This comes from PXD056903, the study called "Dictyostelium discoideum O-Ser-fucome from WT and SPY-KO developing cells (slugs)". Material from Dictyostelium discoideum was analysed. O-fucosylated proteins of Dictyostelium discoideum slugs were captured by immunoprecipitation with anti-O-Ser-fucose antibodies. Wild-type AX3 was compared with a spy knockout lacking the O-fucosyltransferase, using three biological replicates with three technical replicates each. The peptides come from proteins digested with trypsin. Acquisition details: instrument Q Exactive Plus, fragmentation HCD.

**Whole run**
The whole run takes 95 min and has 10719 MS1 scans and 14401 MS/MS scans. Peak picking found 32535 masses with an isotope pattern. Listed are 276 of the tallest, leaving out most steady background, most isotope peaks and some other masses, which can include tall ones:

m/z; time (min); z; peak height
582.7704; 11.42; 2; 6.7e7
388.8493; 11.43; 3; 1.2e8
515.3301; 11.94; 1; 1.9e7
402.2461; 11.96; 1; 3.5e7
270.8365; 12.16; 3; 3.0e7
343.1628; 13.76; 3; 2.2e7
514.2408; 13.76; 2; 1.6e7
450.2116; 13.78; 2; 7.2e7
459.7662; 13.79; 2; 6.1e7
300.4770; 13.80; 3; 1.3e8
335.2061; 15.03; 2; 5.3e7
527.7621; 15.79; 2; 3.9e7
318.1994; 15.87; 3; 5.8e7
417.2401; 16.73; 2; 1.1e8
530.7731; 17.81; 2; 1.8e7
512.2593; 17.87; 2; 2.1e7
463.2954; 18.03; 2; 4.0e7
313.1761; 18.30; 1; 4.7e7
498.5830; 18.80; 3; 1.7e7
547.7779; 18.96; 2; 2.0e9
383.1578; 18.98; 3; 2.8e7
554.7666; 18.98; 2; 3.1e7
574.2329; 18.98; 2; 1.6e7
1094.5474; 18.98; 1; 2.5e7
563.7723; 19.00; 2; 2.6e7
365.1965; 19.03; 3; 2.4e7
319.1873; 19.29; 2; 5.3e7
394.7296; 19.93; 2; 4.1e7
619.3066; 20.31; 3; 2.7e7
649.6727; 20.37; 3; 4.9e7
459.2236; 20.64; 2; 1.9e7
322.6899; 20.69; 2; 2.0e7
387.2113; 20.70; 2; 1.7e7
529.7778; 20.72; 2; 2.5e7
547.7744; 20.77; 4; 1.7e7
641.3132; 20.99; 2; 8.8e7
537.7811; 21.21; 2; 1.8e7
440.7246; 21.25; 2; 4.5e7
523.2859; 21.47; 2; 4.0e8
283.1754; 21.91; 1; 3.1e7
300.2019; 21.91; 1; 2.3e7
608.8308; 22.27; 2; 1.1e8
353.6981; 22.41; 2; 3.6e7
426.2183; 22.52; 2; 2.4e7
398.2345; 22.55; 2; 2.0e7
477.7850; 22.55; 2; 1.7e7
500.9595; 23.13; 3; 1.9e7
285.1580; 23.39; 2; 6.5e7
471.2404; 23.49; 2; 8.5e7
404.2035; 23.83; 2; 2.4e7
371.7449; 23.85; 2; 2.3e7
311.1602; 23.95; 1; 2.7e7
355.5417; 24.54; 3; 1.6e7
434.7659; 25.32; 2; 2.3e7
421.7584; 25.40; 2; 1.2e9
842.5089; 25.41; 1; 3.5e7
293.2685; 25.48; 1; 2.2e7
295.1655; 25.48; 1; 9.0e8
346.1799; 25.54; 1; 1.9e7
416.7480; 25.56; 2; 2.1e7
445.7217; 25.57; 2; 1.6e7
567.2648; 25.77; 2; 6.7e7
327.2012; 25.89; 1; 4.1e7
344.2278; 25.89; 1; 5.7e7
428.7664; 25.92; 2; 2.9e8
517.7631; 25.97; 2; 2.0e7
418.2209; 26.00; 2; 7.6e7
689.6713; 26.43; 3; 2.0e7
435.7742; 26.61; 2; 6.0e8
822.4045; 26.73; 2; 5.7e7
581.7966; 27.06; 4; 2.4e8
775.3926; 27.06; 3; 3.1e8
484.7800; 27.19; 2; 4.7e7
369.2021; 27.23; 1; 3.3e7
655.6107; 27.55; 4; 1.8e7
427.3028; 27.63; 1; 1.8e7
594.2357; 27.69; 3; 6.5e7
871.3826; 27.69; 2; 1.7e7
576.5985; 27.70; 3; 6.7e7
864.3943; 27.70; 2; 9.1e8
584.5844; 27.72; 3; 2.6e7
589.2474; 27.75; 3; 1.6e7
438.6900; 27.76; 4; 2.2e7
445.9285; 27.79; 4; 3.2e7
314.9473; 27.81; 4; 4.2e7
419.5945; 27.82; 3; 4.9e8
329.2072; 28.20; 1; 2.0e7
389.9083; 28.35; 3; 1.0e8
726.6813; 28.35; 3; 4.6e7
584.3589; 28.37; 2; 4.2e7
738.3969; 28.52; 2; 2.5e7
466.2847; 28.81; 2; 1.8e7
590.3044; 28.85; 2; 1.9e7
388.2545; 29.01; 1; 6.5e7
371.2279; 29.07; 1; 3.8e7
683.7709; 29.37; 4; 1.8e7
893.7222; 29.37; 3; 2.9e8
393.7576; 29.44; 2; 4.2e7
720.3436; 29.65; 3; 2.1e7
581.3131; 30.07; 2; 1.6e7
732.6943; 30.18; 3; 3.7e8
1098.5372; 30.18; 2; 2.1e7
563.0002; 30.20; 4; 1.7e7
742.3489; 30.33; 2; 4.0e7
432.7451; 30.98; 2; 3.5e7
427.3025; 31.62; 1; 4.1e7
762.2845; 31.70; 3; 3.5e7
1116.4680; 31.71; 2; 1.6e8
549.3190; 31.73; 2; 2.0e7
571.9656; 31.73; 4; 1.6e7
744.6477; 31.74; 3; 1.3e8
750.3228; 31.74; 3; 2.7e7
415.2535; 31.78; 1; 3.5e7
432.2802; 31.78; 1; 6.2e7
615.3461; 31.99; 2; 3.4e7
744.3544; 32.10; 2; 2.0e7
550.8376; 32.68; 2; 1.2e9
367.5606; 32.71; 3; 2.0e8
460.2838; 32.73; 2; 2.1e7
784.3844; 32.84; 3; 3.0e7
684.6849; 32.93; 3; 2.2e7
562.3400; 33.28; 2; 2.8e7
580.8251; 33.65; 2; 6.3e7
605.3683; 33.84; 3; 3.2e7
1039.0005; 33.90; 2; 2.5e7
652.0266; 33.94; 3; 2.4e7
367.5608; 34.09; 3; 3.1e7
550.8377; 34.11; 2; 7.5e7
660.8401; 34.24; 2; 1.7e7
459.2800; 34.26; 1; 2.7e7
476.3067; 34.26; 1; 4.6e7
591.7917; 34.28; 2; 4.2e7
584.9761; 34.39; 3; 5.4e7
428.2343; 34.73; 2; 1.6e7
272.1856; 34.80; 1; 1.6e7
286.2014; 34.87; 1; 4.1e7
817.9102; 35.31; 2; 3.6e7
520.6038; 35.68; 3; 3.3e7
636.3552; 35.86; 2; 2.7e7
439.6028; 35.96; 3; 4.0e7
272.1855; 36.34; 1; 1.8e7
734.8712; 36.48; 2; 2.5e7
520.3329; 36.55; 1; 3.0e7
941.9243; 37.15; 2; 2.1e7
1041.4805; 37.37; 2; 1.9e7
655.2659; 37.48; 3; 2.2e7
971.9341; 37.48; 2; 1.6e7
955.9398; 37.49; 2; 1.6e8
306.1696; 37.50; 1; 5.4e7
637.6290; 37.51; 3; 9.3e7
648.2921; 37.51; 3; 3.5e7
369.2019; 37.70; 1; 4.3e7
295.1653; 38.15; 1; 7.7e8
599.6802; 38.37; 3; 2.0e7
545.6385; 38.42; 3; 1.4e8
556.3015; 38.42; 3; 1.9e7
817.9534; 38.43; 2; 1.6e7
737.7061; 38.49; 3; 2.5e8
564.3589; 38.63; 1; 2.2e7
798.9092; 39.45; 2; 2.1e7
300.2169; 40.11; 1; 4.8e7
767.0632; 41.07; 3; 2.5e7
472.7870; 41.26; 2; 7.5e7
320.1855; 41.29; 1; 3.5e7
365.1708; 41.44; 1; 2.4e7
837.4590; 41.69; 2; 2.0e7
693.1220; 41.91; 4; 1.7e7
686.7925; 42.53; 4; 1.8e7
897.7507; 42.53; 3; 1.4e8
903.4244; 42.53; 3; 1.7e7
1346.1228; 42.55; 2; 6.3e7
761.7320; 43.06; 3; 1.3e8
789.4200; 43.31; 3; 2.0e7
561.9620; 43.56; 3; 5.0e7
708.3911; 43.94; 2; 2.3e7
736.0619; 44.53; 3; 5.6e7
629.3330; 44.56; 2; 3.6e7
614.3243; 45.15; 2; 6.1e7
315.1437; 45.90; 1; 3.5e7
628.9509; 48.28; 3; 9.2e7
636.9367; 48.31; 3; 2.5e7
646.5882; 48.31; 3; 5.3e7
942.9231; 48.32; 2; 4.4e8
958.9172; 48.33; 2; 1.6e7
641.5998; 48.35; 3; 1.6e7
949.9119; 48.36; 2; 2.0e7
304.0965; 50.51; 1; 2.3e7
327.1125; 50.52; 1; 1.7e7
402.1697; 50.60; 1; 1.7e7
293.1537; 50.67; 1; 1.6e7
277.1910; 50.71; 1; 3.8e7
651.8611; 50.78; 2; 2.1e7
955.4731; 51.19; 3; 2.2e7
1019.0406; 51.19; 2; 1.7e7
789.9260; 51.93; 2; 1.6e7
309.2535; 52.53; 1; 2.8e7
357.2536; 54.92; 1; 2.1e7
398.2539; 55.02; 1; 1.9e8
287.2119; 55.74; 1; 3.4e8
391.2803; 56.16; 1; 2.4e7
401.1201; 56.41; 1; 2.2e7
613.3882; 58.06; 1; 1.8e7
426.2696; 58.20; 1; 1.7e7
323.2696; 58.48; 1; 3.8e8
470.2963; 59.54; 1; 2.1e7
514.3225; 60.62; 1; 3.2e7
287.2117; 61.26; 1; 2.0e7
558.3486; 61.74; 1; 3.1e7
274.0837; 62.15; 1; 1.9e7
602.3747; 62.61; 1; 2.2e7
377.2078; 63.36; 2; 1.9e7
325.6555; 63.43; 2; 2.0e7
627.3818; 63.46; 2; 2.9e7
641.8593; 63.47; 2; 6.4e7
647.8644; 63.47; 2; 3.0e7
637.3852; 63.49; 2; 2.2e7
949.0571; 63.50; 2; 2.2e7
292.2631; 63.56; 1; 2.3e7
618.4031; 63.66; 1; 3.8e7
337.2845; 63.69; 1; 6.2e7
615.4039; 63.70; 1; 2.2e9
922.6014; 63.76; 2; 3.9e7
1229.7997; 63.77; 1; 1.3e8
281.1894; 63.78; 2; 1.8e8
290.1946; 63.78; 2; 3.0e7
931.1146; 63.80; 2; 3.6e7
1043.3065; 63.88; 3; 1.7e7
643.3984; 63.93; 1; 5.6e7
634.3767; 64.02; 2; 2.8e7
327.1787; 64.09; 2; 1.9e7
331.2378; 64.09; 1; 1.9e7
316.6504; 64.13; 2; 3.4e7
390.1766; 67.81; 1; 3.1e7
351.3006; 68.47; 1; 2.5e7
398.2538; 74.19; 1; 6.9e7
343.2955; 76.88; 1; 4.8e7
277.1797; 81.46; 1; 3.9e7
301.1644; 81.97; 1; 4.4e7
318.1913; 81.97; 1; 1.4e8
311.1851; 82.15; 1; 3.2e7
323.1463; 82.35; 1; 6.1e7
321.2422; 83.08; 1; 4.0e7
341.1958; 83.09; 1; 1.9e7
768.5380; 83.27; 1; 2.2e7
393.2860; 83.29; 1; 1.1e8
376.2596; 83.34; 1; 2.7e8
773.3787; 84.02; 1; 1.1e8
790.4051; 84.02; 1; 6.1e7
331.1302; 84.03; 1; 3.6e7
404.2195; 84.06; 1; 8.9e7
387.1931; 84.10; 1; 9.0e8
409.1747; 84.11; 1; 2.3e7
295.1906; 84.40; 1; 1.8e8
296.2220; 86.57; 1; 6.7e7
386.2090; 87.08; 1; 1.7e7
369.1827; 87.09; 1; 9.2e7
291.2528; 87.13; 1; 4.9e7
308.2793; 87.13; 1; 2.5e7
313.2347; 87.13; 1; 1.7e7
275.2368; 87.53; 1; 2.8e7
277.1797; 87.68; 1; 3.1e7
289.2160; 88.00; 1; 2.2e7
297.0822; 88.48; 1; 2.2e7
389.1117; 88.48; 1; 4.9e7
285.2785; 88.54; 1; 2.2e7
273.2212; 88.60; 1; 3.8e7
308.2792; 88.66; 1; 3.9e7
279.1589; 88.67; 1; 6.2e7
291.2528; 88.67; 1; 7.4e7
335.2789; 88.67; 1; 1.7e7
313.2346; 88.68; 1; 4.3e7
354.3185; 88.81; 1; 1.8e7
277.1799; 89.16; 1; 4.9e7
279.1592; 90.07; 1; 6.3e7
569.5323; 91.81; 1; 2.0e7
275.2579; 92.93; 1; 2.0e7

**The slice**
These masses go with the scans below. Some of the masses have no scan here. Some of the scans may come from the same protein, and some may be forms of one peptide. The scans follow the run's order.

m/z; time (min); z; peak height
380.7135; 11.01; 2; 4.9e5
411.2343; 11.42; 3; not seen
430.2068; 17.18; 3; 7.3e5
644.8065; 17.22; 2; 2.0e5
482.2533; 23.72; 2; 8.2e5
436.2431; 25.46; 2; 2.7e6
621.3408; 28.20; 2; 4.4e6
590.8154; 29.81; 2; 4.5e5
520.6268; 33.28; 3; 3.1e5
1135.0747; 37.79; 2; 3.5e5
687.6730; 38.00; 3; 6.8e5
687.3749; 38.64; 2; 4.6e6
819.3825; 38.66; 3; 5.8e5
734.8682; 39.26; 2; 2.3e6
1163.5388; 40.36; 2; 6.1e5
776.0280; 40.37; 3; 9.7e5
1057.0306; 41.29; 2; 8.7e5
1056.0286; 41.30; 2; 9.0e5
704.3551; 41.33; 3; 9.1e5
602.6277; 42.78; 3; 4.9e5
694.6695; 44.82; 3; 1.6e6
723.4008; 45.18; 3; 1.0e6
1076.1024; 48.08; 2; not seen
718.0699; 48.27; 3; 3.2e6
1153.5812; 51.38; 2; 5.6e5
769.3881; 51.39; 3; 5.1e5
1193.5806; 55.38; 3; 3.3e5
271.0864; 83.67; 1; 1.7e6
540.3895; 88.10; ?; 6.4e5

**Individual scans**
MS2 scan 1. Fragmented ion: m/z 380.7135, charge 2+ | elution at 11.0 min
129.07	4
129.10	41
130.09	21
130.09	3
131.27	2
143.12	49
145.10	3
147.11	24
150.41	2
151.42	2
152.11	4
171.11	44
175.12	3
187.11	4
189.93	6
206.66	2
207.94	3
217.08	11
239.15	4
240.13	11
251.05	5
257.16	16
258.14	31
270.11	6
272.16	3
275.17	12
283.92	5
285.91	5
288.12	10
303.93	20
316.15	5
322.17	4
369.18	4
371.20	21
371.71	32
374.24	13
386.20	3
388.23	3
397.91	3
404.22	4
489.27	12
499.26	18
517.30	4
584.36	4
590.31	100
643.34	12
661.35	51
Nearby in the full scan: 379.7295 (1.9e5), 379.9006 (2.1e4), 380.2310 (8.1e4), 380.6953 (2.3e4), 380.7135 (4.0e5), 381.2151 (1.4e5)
Peptide: VATDVQK
Confidence: 0.99
Could also be: none
Fragment annotation:
y1-H2O: 129.10
y1-NH3: 130.09
a2: 143.12
y1: 147.11
b2: 171.11
internal TD: 217.08
y2-H2O: 257.16
y2-NH3: 258.14
internal ATD-H2O: 270.11
b3: 272.16
y2: 275.17
internal ATD: 288.12
internal TDV: 316.15
y6-H2O++: 322.17
b4-H2O: 369.18
prec-H2O++: 371.71
y3: 374.24
y4: 489.27
y5: 590.31
y6-H2O: 643.34
y6: 661.35

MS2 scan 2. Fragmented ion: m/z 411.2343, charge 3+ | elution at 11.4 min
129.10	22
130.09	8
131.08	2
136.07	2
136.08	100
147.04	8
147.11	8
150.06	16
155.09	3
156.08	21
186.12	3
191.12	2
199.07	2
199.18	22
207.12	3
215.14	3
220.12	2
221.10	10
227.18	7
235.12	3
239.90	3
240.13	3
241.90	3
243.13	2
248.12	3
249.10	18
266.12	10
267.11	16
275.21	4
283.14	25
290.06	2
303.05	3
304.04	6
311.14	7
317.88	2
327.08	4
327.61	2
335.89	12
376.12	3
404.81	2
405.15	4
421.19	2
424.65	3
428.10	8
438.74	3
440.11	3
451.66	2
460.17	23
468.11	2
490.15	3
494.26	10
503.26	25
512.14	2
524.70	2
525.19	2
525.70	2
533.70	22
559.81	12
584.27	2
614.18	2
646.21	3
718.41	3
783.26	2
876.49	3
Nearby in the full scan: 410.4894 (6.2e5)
Peptide: LLESAGKEEKK
Confidence: 0.85
Could also be: none
Fragment annotation:
y1-H2O: 129.10
y1-NH3: 130.09
y1: 147.11
a2: 199.18
b2: 227.18
y2: 275.21
y8++: 438.74
y9-H2O++: 494.26
y9++: 503.26
y10++: 559.81
y6: 718.41
y8: 876.49

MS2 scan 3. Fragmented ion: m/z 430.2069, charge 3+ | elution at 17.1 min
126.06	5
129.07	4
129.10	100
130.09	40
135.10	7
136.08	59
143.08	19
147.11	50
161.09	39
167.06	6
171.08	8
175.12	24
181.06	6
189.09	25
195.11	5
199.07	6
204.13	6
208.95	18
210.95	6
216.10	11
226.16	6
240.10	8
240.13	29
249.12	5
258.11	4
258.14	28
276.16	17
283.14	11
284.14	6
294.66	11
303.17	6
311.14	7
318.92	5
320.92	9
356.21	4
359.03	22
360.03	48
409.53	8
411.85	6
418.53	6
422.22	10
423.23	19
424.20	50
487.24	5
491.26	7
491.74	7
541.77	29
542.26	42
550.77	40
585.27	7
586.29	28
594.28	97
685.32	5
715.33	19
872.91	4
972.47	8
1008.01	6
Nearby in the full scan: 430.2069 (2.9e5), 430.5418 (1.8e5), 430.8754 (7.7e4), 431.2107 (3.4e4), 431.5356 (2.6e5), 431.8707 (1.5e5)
Peptide: TSQEKEYFEK
Confidence: 0.99
Could also be: none
Fragment annotation:
y1-H2O: 129.10
y1-NH3: 130.09
immonium Y: 136.08
y1: 147.11
a2: 161.09
b2-H2O: 171.08
b2: 189.09
internal SQ: 216.10
y2-H2O: 258.14
y2: 276.16
internal YF-CO: 283.14
internal YF: 311.14
y6++: 422.22
y3: 423.23
prec-H2O+++: 424.20
y8-H2O++: 541.77
y8-NH3++: 542.26
y8++: 550.77
y9-H2O++: 585.27
y4: 586.29
y9++: 594.28
b6-H2O: 685.32
y5: 715.33
y7: 972.47

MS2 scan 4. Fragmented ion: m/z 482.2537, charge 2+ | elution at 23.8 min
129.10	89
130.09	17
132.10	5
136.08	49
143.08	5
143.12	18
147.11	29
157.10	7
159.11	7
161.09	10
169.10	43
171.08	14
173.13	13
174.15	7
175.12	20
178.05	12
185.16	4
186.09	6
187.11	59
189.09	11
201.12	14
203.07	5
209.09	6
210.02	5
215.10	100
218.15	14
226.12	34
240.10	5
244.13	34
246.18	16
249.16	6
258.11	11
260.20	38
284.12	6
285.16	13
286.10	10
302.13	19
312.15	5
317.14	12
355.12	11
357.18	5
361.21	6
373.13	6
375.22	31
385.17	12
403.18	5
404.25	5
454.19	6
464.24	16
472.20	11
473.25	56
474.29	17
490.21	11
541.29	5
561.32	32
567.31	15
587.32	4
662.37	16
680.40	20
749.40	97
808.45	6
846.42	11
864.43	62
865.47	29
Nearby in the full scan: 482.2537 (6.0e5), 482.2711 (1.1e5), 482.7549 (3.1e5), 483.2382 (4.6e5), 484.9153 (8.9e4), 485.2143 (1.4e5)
Peptide: VDSTSVDKL
Confidence: 0.99
Could also be: none
Fragment annotation:
y1: 132.10
internal ST-CO: 161.09
internal ST-H2O: 171.08
a2: 187.11
internal ST: 189.09
internal DS: 203.07
b2: 215.10
internal DK: 244.13
y2: 260.20
b3-H2O: 284.12
b3: 302.13
y3: 375.22
b4-H2O: 385.17
b4: 403.18
b5-H2O: 472.20
prec-H2O++: 473.25
y4: 474.29
b5: 490.21
y5: 561.32
y6: 662.37
y7: 749.40
y8-H2O: 846.42
y8: 864.43

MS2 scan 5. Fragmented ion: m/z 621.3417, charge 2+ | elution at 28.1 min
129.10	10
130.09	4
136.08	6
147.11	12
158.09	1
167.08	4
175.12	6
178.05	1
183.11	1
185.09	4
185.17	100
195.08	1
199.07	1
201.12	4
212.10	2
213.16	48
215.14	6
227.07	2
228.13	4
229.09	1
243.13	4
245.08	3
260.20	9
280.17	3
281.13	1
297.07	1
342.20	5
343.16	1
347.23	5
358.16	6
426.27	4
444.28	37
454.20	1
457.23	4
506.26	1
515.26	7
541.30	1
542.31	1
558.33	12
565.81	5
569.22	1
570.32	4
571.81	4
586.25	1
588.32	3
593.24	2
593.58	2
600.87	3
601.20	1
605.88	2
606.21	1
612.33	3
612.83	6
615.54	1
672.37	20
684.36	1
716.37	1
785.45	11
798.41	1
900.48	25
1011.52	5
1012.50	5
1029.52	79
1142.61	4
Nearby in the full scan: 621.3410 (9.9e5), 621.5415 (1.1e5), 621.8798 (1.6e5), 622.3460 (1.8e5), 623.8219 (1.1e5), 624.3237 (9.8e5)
Peptide: VIEDLNNPSLK
Confidence: 0.99
Could also be: none
Fragment annotation:
y1-H2O: 129.10
y1-NH3: 130.09
y1: 147.11
internal PS-H2O: 167.08
internal SL-H2O: 183.11
internal PS: 185.09
a2: 185.17
internal SL: 201.12
internal NP: 212.10
b2: 213.16
internal IE-CO: 215.14
internal ED-H2O: 227.07
internal LN: 228.13
internal NN: 229.09
internal IE: 243.13
internal ED: 245.08
y2: 260.20
b3: 342.20
internal DLN: 343.16
y3: 347.23
internal IED: 358.16
y4-H2O: 426.27
y4: 444.28
b4: 457.23
y9-H2O++: 506.26
y9++: 515.26
y5-NH3: 541.30
y5: 558.33
b5: 570.32
y10++: 571.81
prec-H2O++: 612.33
prec-NH3++: 612.83
y6: 672.37
b6: 684.36
y7: 785.45
b7: 798.41
y8: 900.48
y9-H2O: 1011.52
y9-NH3: 1012.50
y9: 1029.52
y10: 1142.61

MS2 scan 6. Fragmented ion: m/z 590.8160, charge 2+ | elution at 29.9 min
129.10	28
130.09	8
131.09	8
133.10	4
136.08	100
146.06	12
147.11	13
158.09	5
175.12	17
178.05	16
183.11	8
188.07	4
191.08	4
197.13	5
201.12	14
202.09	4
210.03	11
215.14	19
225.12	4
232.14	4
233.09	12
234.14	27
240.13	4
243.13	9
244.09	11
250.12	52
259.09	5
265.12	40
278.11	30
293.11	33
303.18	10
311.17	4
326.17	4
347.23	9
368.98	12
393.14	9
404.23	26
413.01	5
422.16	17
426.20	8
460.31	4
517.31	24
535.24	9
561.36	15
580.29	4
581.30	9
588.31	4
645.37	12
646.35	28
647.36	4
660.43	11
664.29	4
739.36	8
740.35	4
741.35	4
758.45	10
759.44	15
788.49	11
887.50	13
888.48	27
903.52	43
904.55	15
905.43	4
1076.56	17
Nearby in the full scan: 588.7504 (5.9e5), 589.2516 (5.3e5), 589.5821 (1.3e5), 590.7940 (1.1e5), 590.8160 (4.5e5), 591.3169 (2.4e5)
Peptide: NYDQVTLISK
Confidence: 0.99
Could also be: none
Fragment annotation:
y1-H2O: 129.10
y1-NH3: 130.09
immonium Y: 136.08
y1: 147.11
y2: 234.14
a2: 250.12
b2: 278.11
y3: 347.23
b3: 393.14
y4: 460.31
y5: 561.36
y6: 660.43
y7: 788.49
y8: 903.52
Looks chimeric with: YEELQITAGR/2 at m/z 590.30, with y1 175.12, y2 232.14, b2 293.11, y3 303.18, y4 404.23, b3 422.16, y5 517.31, b4 535.24, y6 645.37, y7 758.45, y8 887.50

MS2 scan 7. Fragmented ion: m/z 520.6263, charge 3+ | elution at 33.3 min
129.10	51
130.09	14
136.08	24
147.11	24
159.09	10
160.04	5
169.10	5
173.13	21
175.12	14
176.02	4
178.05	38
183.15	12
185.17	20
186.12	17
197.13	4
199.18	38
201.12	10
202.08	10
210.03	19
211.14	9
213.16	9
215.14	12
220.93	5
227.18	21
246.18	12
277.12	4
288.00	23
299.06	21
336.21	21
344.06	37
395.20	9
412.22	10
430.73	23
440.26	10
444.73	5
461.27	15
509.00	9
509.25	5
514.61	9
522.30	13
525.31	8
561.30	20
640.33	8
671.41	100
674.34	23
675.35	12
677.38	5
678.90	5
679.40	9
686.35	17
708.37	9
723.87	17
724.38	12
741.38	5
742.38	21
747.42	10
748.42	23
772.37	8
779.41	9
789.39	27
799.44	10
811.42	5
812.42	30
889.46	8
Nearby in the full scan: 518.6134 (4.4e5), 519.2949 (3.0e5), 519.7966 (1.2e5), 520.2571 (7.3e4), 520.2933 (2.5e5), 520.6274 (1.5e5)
Peptide: GKIDFNNVPISNIK with an M+1 precursor
Confidence: 0.99
Could also be: none
Fragment annotation:
y1-H2O: 129.10
y1-NH3: 130.09
y1: 147.11
b2-NH3: 169.10
b2: 186.12
y6++: 336.21
b7++: 395.20
internal PISN: 412.22
b8++: 444.73
y4: 461.27
internal PISNI: 525.31
b5: 561.30
y6: 671.41
b6: 675.35
b7-NH3: 772.37
b7: 789.39

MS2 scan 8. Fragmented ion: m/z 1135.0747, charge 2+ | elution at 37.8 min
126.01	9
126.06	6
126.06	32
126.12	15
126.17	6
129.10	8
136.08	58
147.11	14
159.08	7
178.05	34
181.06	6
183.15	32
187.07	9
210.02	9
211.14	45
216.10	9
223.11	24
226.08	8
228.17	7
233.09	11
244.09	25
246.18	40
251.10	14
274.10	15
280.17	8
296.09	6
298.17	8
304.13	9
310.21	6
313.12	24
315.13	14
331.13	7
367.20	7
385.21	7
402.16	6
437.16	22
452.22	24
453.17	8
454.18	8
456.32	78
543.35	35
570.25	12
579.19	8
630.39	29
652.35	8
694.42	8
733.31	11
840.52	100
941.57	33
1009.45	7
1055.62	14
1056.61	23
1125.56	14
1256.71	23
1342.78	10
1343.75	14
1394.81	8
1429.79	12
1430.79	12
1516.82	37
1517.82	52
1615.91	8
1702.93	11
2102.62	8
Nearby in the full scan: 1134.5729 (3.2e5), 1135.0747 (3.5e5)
Peptide: YSADQSVSSSSLNTPLSSPIVK with an M+2 precursor
Confidence: 0.99
Could also be: none
Fragment annotation:
y1-H2O: 129.10
immonium Y: 136.08
y1: 147.11
internal SA: 159.08
internal PL-CO: 183.15
internal AD: 187.07
internal PL: 211.14
internal QS: 216.10
a2: 223.11
y2-H2O: 228.17
b2-H2O: 233.09
internal DQ: 244.09
y2: 246.18
b2: 251.10
internal SAD: 274.10
internal PLS-H2O: 280.17
internal PLS: 298.17
b3-H2O: 304.13
internal PIV: 310.21
internal DQS-H2O: 313.12
internal ADQ: 315.13
internal DQS: 331.13
internal PLSS: 385.21
internal SADQ: 402.16
b4: 437.16
y4: 456.32
y5: 543.35
y6: 630.39
b7-H2O: 733.31
y8: 840.52
y9: 941.57
y10: 1055.62
y10 isotope: 1056.61
prec-NH3++: 1125.56
y14: 1429.79
y14 isotope: 1430.79
y15: 1516.82
y15 isotope: 1517.82
y16: 1615.91
y17: 1702.93

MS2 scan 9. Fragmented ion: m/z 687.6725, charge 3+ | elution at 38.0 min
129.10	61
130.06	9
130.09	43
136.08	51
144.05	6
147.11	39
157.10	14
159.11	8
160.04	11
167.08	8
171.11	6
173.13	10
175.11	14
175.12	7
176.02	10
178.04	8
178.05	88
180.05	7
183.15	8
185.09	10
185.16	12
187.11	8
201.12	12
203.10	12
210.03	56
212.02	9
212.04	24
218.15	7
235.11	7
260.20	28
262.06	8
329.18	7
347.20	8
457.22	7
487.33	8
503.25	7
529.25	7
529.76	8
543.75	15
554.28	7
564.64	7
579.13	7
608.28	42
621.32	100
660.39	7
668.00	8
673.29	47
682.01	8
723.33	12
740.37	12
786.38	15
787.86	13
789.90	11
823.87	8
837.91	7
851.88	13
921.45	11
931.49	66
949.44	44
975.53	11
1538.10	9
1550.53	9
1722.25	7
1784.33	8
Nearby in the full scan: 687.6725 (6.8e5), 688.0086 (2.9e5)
Peptide: TREGNDLYHEMVEAGVIK
Confidence: 0.99
Could also be: none
Fragment annotation:
y1-H2O: 129.10
y1-NH3: 130.09
immonium Y: 136.08
y1: 147.11
y2: 260.20
internal REGN: 457.22
y5: 487.33
b9++: 543.75
b10++: 608.28
b6: 673.29
b12++: 723.33
b7: 786.38
b13++: 787.86
y15++: 837.91
b15++: 851.88
a8: 921.45
b8: 949.44
y9: 975.53

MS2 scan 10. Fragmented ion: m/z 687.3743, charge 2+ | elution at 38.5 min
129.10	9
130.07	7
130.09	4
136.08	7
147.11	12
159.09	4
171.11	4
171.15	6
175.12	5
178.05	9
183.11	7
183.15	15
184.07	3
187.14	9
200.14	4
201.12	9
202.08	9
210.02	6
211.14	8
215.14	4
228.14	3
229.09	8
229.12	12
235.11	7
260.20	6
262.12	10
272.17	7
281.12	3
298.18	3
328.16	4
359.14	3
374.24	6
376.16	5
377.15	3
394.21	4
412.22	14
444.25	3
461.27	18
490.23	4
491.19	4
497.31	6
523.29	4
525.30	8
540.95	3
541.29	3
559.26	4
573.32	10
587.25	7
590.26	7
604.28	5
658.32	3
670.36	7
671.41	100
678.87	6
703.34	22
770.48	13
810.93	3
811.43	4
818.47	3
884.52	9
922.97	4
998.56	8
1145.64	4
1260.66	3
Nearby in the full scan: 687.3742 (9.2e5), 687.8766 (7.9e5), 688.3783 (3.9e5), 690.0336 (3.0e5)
Peptide: IDFNNVPISNIK
Confidence: 0.99
Could also be: none
Fragment annotation:
y1-H2O: 129.10
y1-NH3: 130.09
y1: 147.11
internal PI-CO: 183.15
internal SN-H2O: 184.07
internal NI-CO: 200.14
a2: 201.12
internal SN: 202.08
internal PI: 211.14
internal NI: 228.14
internal NN: 229.09
b2: 229.12
y2: 260.20
internal FN: 262.12
internal PIS: 298.18
internal NNV: 328.16
y3: 374.24
internal FNN: 376.16
internal DFN: 377.15
internal PISN: 412.22
y4-NH3: 444.25
y4: 461.27
b4: 490.23
internal DFNN: 491.19
internal PISNI: 525.30
y10++: 573.32
b5-NH3: 587.25
b5: 604.28
y6: 671.41
b6: 703.34
y7: 770.48
y8: 884.52
y9: 998.56
y10: 1145.64
y11: 1260.66

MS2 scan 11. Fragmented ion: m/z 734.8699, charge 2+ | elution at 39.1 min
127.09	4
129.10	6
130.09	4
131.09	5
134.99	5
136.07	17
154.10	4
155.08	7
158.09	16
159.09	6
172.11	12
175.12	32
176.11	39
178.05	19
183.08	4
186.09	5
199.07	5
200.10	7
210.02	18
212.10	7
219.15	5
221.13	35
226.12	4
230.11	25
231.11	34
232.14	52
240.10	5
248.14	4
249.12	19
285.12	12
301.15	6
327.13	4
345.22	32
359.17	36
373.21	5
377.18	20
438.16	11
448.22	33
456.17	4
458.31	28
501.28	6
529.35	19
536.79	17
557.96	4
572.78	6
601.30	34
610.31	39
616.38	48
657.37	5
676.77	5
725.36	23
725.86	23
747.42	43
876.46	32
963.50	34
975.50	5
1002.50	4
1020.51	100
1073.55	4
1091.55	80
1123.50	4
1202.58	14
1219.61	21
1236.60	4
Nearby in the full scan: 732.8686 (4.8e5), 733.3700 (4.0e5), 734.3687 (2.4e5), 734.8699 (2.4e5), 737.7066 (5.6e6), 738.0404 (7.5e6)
Peptide: FTQAGSEMSALLGR with an M+1 precursor
Confidence: 0.99
Could also be: none
Fragment annotation:
y1-NH3: 158.09
internal QA-CO: 172.11
y1: 175.12
internal QA: 200.10
internal TQ-H2O: 212.10
a2: 221.13
internal TQ: 230.11
b2-H2O: 231.11
y2: 232.14
b2: 249.12
internal TQA: 301.15
y3: 345.22
b3-H2O: 359.17
b3: 377.18
b4: 448.22
y4: 458.31
y5: 529.35
y12-H2O++: 601.30
y12++: 610.31
y6: 616.38
prec-H2O++: 725.36
prec-NH3++: 725.86
y7: 747.42
y8: 876.46
y9: 963.50
y10-H2O: 1002.50
y10: 1020.51
y11-H2O: 1073.55
y11: 1091.55
b11: 1123.50
y12-NH3: 1202.58
y12: 1219.61
b12: 1236.60

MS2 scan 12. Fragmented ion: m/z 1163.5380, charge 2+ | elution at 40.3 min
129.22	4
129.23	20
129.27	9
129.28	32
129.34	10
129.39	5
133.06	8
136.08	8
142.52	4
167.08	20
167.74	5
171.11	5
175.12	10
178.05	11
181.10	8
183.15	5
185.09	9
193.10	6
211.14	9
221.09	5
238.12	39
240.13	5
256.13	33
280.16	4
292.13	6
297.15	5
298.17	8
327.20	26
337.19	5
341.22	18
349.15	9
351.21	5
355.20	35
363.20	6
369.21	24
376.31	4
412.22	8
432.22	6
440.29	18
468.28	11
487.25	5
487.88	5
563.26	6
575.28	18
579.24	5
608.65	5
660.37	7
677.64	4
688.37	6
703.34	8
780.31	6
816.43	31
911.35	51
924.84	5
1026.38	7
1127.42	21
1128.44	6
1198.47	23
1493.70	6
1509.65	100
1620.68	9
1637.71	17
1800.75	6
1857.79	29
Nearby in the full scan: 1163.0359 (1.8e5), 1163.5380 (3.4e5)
Peptide: IPSAVGYQPTLATDMGC[+57.0215]MQER with an M+1 precursor
Confidence: 0.99
Could also be: none
Fragment annotation:
immonium Y: 136.08
internal PS-H2O: 167.08
internal AV: 171.11
y1: 175.12
a2: 183.15
internal PS: 185.09
internal GY-CO: 193.10
b2: 211.14
internal GY: 221.09
internal PSA-H2O: 238.12
internal PSA: 256.13
b3-H2O: 280.16
internal YQ: 292.13
b3: 298.17
a4: 341.22
internal GYQ: 349.15
b4-H2O: 351.21
internal PSAV: 355.20
b4: 369.21
internal PSAVG: 412.22
y3: 432.22
b5: 468.28
y4: 563.26
internal PSAVGY: 575.28
a7: 660.37
b7: 688.37
y6: 780.31
b8: 816.43
y7: 911.35
y8: 1026.38
y9: 1127.42
y10: 1198.47
y13: 1509.65
y14-NH3: 1620.68
y14: 1637.71
y15: 1800.75
y16: 1857.79

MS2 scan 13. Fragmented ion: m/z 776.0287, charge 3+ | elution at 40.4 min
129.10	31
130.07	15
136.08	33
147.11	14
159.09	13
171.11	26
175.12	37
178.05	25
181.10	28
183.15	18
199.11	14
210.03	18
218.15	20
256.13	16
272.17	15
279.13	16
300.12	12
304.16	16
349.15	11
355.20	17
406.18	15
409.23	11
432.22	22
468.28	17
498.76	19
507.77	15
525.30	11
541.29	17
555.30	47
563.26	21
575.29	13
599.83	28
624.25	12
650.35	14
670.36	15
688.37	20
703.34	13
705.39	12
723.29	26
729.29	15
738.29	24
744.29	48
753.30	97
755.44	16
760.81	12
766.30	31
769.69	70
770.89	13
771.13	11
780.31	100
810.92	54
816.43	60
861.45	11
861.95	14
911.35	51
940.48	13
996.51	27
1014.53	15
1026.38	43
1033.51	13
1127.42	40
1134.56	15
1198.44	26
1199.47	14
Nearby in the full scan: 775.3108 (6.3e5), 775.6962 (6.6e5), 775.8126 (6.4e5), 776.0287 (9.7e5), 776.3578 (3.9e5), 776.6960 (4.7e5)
Peptide: IPSAVGYQPTLATDMGC[+57.0215]MQER with an M+1 precursor
Confidence: 0.98
Could also be: none
Fragment annotation:
immonium Y: 136.08
internal AV: 171.11
y1: 175.12
internal PT-H2O: 181.10
a2: 183.15
internal PT: 199.11
internal PSA: 256.13
y2: 304.16
internal GYQ: 349.15
internal PSAV: 355.20
y3: 432.22
b5: 468.28
b6: 525.30
y4: 563.26
internal PSAVGY: 575.29
b7-H2O: 670.36
b7: 688.37
y5: 723.29
prec-H2O+++: 769.69
y6: 780.31
b8: 816.43
y7: 911.35
b10-H2O: 996.51
b10: 1014.53
y8: 1026.38
y9: 1127.42

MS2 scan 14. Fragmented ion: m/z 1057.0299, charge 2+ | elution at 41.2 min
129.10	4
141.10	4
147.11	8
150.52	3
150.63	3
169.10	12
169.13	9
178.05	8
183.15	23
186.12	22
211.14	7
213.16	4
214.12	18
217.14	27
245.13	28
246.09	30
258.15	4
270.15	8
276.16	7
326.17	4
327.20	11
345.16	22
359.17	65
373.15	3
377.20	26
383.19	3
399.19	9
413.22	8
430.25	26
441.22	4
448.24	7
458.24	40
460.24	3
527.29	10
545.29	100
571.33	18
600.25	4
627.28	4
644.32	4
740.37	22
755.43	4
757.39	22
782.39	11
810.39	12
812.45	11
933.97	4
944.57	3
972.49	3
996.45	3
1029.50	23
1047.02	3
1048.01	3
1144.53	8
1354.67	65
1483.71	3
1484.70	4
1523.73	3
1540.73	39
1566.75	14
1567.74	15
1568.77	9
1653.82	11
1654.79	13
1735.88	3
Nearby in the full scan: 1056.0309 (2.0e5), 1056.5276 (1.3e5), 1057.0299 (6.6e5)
Peptide: IMNVIGEPIDGC[+57.0215]GPIPATEK with an M+2 precursor
Confidence: 0.99
Could also be: none
Fragment annotation:
y1-H2O: 129.10
internal PA-CO: 141.10
y1: 147.11
internal PA: 169.10
internal PI-CO: 183.15
internal NV-CO: 186.12
internal PI: 211.14
internal VI: 213.16
internal NV: 214.12
a2: 217.14
b2: 245.13
internal MN: 246.09
y2-H2O: 258.15
internal PAT: 270.15
y2: 276.16
internal PID: 326.17
internal NVI: 327.20
internal MNV: 345.16
b3: 359.17
y3: 377.20
internal PIDG: 383.19
internal PATE: 399.19
a4: 430.25
b4-NH3: 441.22
y4: 448.24
b4: 458.24
y5-H2O: 527.29
y5: 545.29
b5: 571.33
internal PIDGC[+57.0215]G: 600.25
b7-NH3: 740.37
y7: 755.43
b7: 757.39
y8: 812.45
y18++: 933.97
y9: 972.49
y10: 1029.50
prec-H2O++: 1047.02
y11: 1144.53
y13: 1354.67
y14: 1483.71
y14 isotope: 1484.70
y15: 1540.73
b15: 1566.75
y16: 1653.82

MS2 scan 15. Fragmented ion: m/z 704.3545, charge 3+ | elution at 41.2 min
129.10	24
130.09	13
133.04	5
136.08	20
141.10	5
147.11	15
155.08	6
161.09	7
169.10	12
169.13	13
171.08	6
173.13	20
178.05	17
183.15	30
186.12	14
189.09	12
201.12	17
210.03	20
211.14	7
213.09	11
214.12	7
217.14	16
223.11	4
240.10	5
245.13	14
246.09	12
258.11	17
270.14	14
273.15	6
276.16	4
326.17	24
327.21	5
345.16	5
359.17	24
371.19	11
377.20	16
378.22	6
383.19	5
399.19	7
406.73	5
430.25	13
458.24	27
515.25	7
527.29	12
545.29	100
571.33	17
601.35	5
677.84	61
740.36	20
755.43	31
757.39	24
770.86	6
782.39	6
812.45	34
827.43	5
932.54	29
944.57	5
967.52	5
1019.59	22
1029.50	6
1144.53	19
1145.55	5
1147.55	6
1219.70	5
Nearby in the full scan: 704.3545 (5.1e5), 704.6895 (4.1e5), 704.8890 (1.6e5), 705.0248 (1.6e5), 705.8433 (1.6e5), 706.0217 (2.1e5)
Peptide: IMNVIGEPIDGC[+57.0215]GPIPATEK
Confidence: 0.99
Could also be: none
Fragment annotation:
y1-H2O: 129.10
y1-NH3: 130.09
immonium C(cam): 133.04
internal PA-CO: 141.10
y1: 147.11
internal GP: 155.08
internal PA: 169.10
internal PI-CO: 183.15
internal NV-CO: 186.12
internal PI: 211.14
internal NV: 214.12
a2: 217.14
b2: 245.13
internal MN: 246.09
internal PAT: 270.14
y5++: 273.15
y2: 276.16
internal PID: 326.17
internal NVI: 327.21
internal MNV: 345.16
b3: 359.17
y3: 377.20
y7++: 378.22
internal PIDG: 383.19
internal PATE: 399.19
y8++: 406.73
a4: 430.25
b4: 458.24
y10++: 515.25
y5-H2O: 527.29
y5: 545.29
b5: 571.33
y13++: 677.84
b7-NH3: 740.36
y7: 755.43
b7: 757.39
y15++: 770.86
y8: 812.45
b9: 967.52
y10: 1029.50
y11: 1144.53

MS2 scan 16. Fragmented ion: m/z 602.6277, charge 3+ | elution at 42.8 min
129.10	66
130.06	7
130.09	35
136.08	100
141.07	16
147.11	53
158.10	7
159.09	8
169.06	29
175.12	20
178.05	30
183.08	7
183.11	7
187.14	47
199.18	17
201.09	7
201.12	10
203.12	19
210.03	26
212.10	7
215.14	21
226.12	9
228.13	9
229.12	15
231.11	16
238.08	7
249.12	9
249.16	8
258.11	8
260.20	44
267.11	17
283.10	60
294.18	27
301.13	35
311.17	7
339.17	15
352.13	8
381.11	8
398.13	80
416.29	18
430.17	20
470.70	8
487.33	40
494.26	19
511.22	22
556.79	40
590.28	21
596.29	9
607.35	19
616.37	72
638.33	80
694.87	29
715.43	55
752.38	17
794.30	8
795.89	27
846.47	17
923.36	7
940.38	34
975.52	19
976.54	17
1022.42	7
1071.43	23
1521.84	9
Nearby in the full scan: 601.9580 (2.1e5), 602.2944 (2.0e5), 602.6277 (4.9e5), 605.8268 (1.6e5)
Peptide: EGNDLYHEMVEAGVIK with an M+2 precursor
Confidence: 0.99
Could also be: none
Fragment annotation:
y1-H2O: 129.10
y1-NH3: 130.09
immonium Y: 136.08
y1: 147.11
b2-H2O: 169.06
internal EA-H2O: 183.08
internal EA: 201.09
internal DL-CO: 201.12
internal MV-CO: 203.12
internal AGV: 228.13
internal DL: 229.12
internal MV: 231.11
internal EAG: 258.11
y2: 260.20
internal HE: 267.11
b3-H2O: 283.10
internal YH: 301.13
b4-H2O: 398.13
y4: 416.29
internal YHE: 430.17
b8-H2O++: 470.70
y5: 487.33
b5-H2O: 511.22
y10++: 556.79
y6: 616.37
y11++: 638.33
y12++: 694.87
y7: 715.43
y13++: 752.38
y8: 846.47
b8-H2O: 940.38
y9: 975.52
b9-H2O: 1071.43

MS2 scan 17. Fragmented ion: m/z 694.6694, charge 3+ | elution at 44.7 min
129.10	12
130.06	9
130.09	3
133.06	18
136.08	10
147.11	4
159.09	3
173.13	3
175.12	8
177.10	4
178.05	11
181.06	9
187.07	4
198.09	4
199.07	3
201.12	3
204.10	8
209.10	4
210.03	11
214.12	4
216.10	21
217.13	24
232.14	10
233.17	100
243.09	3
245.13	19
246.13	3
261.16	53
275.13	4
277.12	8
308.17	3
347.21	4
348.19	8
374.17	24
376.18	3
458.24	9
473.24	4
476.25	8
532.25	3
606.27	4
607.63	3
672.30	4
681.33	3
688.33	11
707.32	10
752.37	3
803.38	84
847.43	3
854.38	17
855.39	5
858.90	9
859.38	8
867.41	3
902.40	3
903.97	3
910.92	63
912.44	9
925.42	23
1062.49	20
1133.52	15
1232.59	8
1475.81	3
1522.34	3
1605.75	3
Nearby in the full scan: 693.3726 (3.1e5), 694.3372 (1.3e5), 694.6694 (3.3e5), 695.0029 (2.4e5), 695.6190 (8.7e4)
Peptide: FLSQPFEVAHAFTNMEGR with an M+1 precursor
Confidence: 0.99
Could also be: none
Fragment annotation:
internal LS-CO: 173.13
y1: 175.12
internal EG: 187.07
internal SQ-H2O: 198.09
internal LS: 201.12
internal AH: 209.10
internal SQ: 216.10
internal PF-CO: 217.13
y2: 232.14
a2: 233.17
internal PF: 245.13
b2: 261.16
internal FE: 277.12
internal VAH: 308.17
b3: 348.19
internal PFE: 374.17
b4-H2O: 458.24
internal PFEV: 473.24
b4: 476.25
y5: 606.27
prec-H2O+++: 688.33
y6: 707.32
y14++: 803.38
y7: 854.38
y15-NH3++: 858.90
y15++: 867.41
y16-NH3++: 902.40
y16++: 910.92
y8: 925.42
y9: 1062.49
y10: 1133.52
y11: 1232.59
y14: 1605.75

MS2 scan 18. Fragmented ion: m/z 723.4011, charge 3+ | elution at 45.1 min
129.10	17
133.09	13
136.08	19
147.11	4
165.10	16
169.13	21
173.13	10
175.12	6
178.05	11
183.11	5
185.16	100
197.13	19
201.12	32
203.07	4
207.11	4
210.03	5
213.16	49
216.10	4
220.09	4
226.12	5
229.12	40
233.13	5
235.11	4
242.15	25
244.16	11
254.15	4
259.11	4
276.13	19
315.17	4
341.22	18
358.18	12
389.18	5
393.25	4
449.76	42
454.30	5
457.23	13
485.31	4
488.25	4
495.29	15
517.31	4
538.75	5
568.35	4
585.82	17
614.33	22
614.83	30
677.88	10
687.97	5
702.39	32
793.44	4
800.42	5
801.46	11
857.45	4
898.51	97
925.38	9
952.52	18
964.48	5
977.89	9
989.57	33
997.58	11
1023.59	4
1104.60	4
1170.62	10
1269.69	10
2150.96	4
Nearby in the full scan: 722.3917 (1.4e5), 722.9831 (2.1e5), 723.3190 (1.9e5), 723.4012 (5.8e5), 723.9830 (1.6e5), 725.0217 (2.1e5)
Peptide: GALVLNTGSPLM[+15.9949]VPVGQATLGR with an M+1 precursor
Confidence: 0.99
Could also be: none
Fragment annotation:
y1: 175.12
b3: 242.15
internal PVG: 254.15
b4: 341.22
internal PLM[+15.9949]: 358.18
y9++: 449.76
b5: 454.30
y5: 517.31
b6: 568.35
y13++: 677.88
y7: 702.39
y16++: 800.42
y8: 801.46
y17++: 857.45
y9: 898.51
y10: 997.58
b11: 1023.59
b12: 1170.62
b13: 1269.69

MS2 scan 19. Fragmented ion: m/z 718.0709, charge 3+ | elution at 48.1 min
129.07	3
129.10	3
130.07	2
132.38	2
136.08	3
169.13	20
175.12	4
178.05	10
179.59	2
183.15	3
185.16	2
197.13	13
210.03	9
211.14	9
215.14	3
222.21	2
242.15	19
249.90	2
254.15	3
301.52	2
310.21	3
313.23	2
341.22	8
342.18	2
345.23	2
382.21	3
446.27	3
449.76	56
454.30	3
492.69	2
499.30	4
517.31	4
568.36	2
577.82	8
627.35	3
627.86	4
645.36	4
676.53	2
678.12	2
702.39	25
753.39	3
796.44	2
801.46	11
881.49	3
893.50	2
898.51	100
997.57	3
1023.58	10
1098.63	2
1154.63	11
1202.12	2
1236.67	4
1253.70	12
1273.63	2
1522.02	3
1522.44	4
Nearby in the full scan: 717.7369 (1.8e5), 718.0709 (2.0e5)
Peptide: GALVLNTGSPLMVPVGQATLGR with an M+1 precursor
Confidence: 0.99
Could also be: none
Fragment annotation:
b2: 129.07
internal VP-CO: 169.13
y1: 175.12
internal PL-CO: 183.15
internal VP: 197.13
internal PL: 211.14
internal TL: 215.14
b3: 242.15
internal PVG: 254.15
a4: 313.23
b4: 341.22
internal PLM: 342.18
y3: 345.23
internal PVGQ: 382.21
y4: 446.27
y9++: 449.76
b5: 454.30
y10++: 499.30
y5: 517.31
y6-H2O: 627.35
y6: 645.36
y7: 702.39
y8: 801.46
y9-NH3: 881.49
y9: 898.51
y10: 997.57
b11: 1023.58
b12: 1154.63
b13-NH3: 1236.67
b13: 1253.70

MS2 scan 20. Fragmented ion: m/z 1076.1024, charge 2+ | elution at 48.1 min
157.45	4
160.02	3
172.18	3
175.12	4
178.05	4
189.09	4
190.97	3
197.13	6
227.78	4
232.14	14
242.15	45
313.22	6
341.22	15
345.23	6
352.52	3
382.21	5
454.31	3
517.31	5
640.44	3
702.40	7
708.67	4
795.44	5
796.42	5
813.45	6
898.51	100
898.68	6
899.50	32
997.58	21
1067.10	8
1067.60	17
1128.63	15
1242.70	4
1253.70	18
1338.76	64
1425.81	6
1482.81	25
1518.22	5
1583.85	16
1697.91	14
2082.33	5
Peptide: GALVLNTGSPLMVPVGQATLGR
Confidence: 0.99
Could also be: none
Fragment annotation:
y1: 175.12
internal VP: 197.13
y2: 232.14
b3: 242.15
a4: 313.22
b4: 341.22
y3: 345.23
internal PVGQ: 382.21
b5: 454.31
y5: 517.31
y7: 702.40
b9-H2O: 795.44
b9-NH3: 796.42
b9: 813.45
y9: 898.51
y10: 997.58
prec-H2O++: 1067.10
prec-NH3++: 1067.60
y11: 1128.63
b13: 1253.70
y13: 1338.76
y14: 1425.81
y15: 1482.81
y16: 1583.85
y17: 1697.91

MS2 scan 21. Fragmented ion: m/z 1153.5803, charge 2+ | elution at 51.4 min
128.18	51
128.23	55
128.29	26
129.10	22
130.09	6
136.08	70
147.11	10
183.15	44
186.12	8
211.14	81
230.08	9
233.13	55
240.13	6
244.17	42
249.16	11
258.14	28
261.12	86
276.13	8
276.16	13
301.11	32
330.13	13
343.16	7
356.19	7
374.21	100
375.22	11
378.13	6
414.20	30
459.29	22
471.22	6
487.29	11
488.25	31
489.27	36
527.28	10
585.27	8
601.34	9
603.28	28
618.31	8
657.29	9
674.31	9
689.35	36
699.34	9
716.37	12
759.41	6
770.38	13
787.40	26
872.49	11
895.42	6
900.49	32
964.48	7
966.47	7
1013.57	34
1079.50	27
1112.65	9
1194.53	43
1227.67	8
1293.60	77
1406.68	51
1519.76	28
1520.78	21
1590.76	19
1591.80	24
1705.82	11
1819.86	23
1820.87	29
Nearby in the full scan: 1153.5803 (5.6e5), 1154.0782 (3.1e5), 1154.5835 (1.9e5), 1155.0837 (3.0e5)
Peptide: LPYINDALIVDDFQAENVEK
Confidence: 0.99
Could also be: none
Fragment annotation:
y1-H2O: 129.10
y1-NH3: 130.09
immonium Y: 136.08
y1: 147.11
a2: 183.15
b2: 211.14
internal ND: 230.08
internal PY-CO: 233.13
y2-H2O: 258.14
internal PY: 261.12
y2: 276.16
internal NDA: 301.11
internal VDD: 330.13
internal IND: 343.16
b3-H2O: 356.19
b3: 374.21
internal DDF: 378.13
internal INDA: 414.20
a4: 459.29
b4: 487.29
internal PYIN: 488.25
y4: 489.27
b5: 601.34
internal PYIND: 603.28
y5: 618.31
internal PYINDA: 674.31
y6: 689.35
b6-NH3: 699.34
b6: 716.37
b7-NH3: 770.38
b7: 787.40
a8: 872.49
b8: 900.49
y8: 964.48
b9: 1013.57
y9: 1079.50
b10: 1112.65
y10: 1194.53
b11: 1227.67
y11: 1293.60
y12: 1406.68
y13: 1519.76
y15: 1705.82
y16: 1819.86
y16 isotope: 1820.87

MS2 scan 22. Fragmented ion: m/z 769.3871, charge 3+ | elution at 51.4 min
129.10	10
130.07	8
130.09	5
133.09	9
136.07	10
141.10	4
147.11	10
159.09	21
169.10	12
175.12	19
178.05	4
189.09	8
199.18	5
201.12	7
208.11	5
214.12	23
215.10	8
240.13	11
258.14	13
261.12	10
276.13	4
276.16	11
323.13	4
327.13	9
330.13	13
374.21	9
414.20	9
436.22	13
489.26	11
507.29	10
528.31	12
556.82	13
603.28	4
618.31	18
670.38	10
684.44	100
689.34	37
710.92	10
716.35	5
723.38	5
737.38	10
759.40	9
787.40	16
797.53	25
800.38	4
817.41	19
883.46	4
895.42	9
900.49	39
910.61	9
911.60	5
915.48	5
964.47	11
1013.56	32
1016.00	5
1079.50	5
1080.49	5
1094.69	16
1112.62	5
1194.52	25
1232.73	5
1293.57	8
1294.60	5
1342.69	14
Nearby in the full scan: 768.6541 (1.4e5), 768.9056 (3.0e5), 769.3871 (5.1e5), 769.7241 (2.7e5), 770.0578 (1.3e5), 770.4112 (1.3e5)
Same neutral mass as scan 21, in a different charge state and at about the same time. The peaks in common include scan 21's y2, y4, y5, y6, y8, y9, y10 and y11.
Peptide: LPYINDALIVDDFQAENVEK
Confidence: 0.99
Could also be: none
Fragment annotation:
y1-H2O: 129.10
y1-NH3: 130.09
immonium Y: 136.07
y1: 147.11
y2-H2O: 258.14
y2: 276.16
internal VDD: 330.13
b3: 374.21
internal INDA: 414.20
y4: 489.26
y5: 618.31
y6: 689.34
b6: 716.35
a7: 759.40
b7: 787.40
y7-NH3: 800.38
y7: 817.41
b8-NH3: 883.46
b8: 900.49
y8: 964.47
b9: 1013.56
y9: 1079.50
y9 isotope: 1080.49
b10: 1112.62
y10: 1194.52
y11: 1293.57
b12: 1342.69

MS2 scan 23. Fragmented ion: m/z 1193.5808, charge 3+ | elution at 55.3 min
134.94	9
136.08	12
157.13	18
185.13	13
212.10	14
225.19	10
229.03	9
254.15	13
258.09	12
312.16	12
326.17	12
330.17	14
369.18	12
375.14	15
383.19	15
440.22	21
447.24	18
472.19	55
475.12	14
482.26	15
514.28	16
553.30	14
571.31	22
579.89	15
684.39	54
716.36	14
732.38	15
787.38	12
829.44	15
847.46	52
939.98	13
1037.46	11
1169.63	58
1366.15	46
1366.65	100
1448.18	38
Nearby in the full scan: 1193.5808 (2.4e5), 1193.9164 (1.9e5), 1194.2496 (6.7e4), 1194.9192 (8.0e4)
Peptide: AISELGIYPC[+57.0215]VDPLDSTSLMMDPNIIGVEHYK with an M+1 precursor
Confidence: 0.90
Could also be: none
Fragment annotation:
immonium Y: 136.08
a2: 157.13
b2: 185.13
internal PN: 212.10
b3-H2O: 254.15
internal PC[+57.0215]: 258.09
internal VDP: 312.16
internal DPL: 326.17
internal ISE: 330.17
b4-H2O: 383.19
internal DPNI: 440.22
y3: 447.24
internal PC[+57.0215]VD: 472.19
b5: 514.28
b6-H2O: 553.30
b6: 571.31
b7: 684.39
y6: 732.38
b8-H2O: 829.44
b8: 847.46
y10: 1169.63
y24++: 1366.15
y24++ isotope: 1366.65

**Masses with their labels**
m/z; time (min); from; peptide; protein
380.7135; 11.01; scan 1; VATDVQK; atp5f1b
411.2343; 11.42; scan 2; LLESAGKEEKK; atp5f1b
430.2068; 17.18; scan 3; TSQEKEYFEK; atp5f1b
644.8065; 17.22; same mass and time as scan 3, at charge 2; TSQEKEYFEK; atp5f1b
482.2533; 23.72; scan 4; VDSTSVDKL; DDB_G0277255
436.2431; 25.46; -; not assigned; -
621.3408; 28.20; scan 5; VIEDLNNPSLK; atp5f1b
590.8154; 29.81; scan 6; NYDQVTLISK; DDB_G0277255
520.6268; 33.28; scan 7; GKIDFNNVPISNIK with an M+1 precursor; atp5f1b
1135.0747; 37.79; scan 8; YSADQSVSSSSLNTPLSSPIVK with an M+2 precursor; DDB_G0277255
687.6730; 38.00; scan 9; TREGNDLYHEMVEAGVIK; atp5f1b
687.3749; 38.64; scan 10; IDFNNVPISNIK; atp5f1b
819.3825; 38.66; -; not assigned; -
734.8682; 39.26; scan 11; FTQAGSEMSALLGR with an M+1 precursor; atp5f1b
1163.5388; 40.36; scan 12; IPSAVGYQPTLATDMGC[+57.0215]MQER with an M+1 precursor; atp5f1b
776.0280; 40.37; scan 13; IPSAVGYQPTLATDMGC[+57.0215]MQER with an M+1 precursor; atp5f1b
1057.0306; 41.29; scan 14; IMNVIGEPIDGC[+57.0215]GPIPATEK with an M+2 precursor; atp5f1b
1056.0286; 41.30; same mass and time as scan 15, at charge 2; IMNVIGEPIDGC[+57.0215]GPIPATEK; atp5f1b
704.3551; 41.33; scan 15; IMNVIGEPIDGC[+57.0215]GPIPATEK; atp5f1b
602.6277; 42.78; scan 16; EGNDLYHEMVEAGVIK with an M+2 precursor; atp5f1b
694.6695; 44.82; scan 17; FLSQPFEVAHAFTNMEGR with an M+1 precursor; atp5f1b
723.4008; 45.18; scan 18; GALVLNTGSPLM[+15.9949]VPVGQATLGR with an M+1 precursor; atp5f1b
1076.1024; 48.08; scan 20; GALVLNTGSPLMVPVGQATLGR; atp5f1b
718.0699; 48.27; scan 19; GALVLNTGSPLMVPVGQATLGR with an M+1 precursor; atp5f1b
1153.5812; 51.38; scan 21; LPYINDALIVDDFQAENVEK; atp5f1b
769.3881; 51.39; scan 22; LPYINDALIVDDFQAENVEK; atp5f1b
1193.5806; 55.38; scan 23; AISELGIYPC[+57.0215]VDPLDSTSLMMDPNIIGVEHYK with an M+1 precursor; atp5f1b
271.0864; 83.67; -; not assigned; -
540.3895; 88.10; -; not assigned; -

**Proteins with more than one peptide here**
- Scans 1, 2, 3, 5, 7, 9, 10, 11, 12, 13, 14, 15, 16, 17, 18, 19, 20, 21, 22 and 23: 15 peptides of ATP synthase F(1) complex catalytic subunit beta, mitochondrial (atp5f1b, Q55CS9). These scans cover residues 46-55, 100-144, 172-213, 290-307, 361-395, 438-476, 513-530 and 573-583 of its 651 residues.
- Scans 4, 6 and 8: 3 peptides of Putative uncharacterized protein DDB_G0277255 (DDB_G0277255, Q86K40). These scans cover residues 104-113, 722-743 and 1115-1123 of its 1123 residues.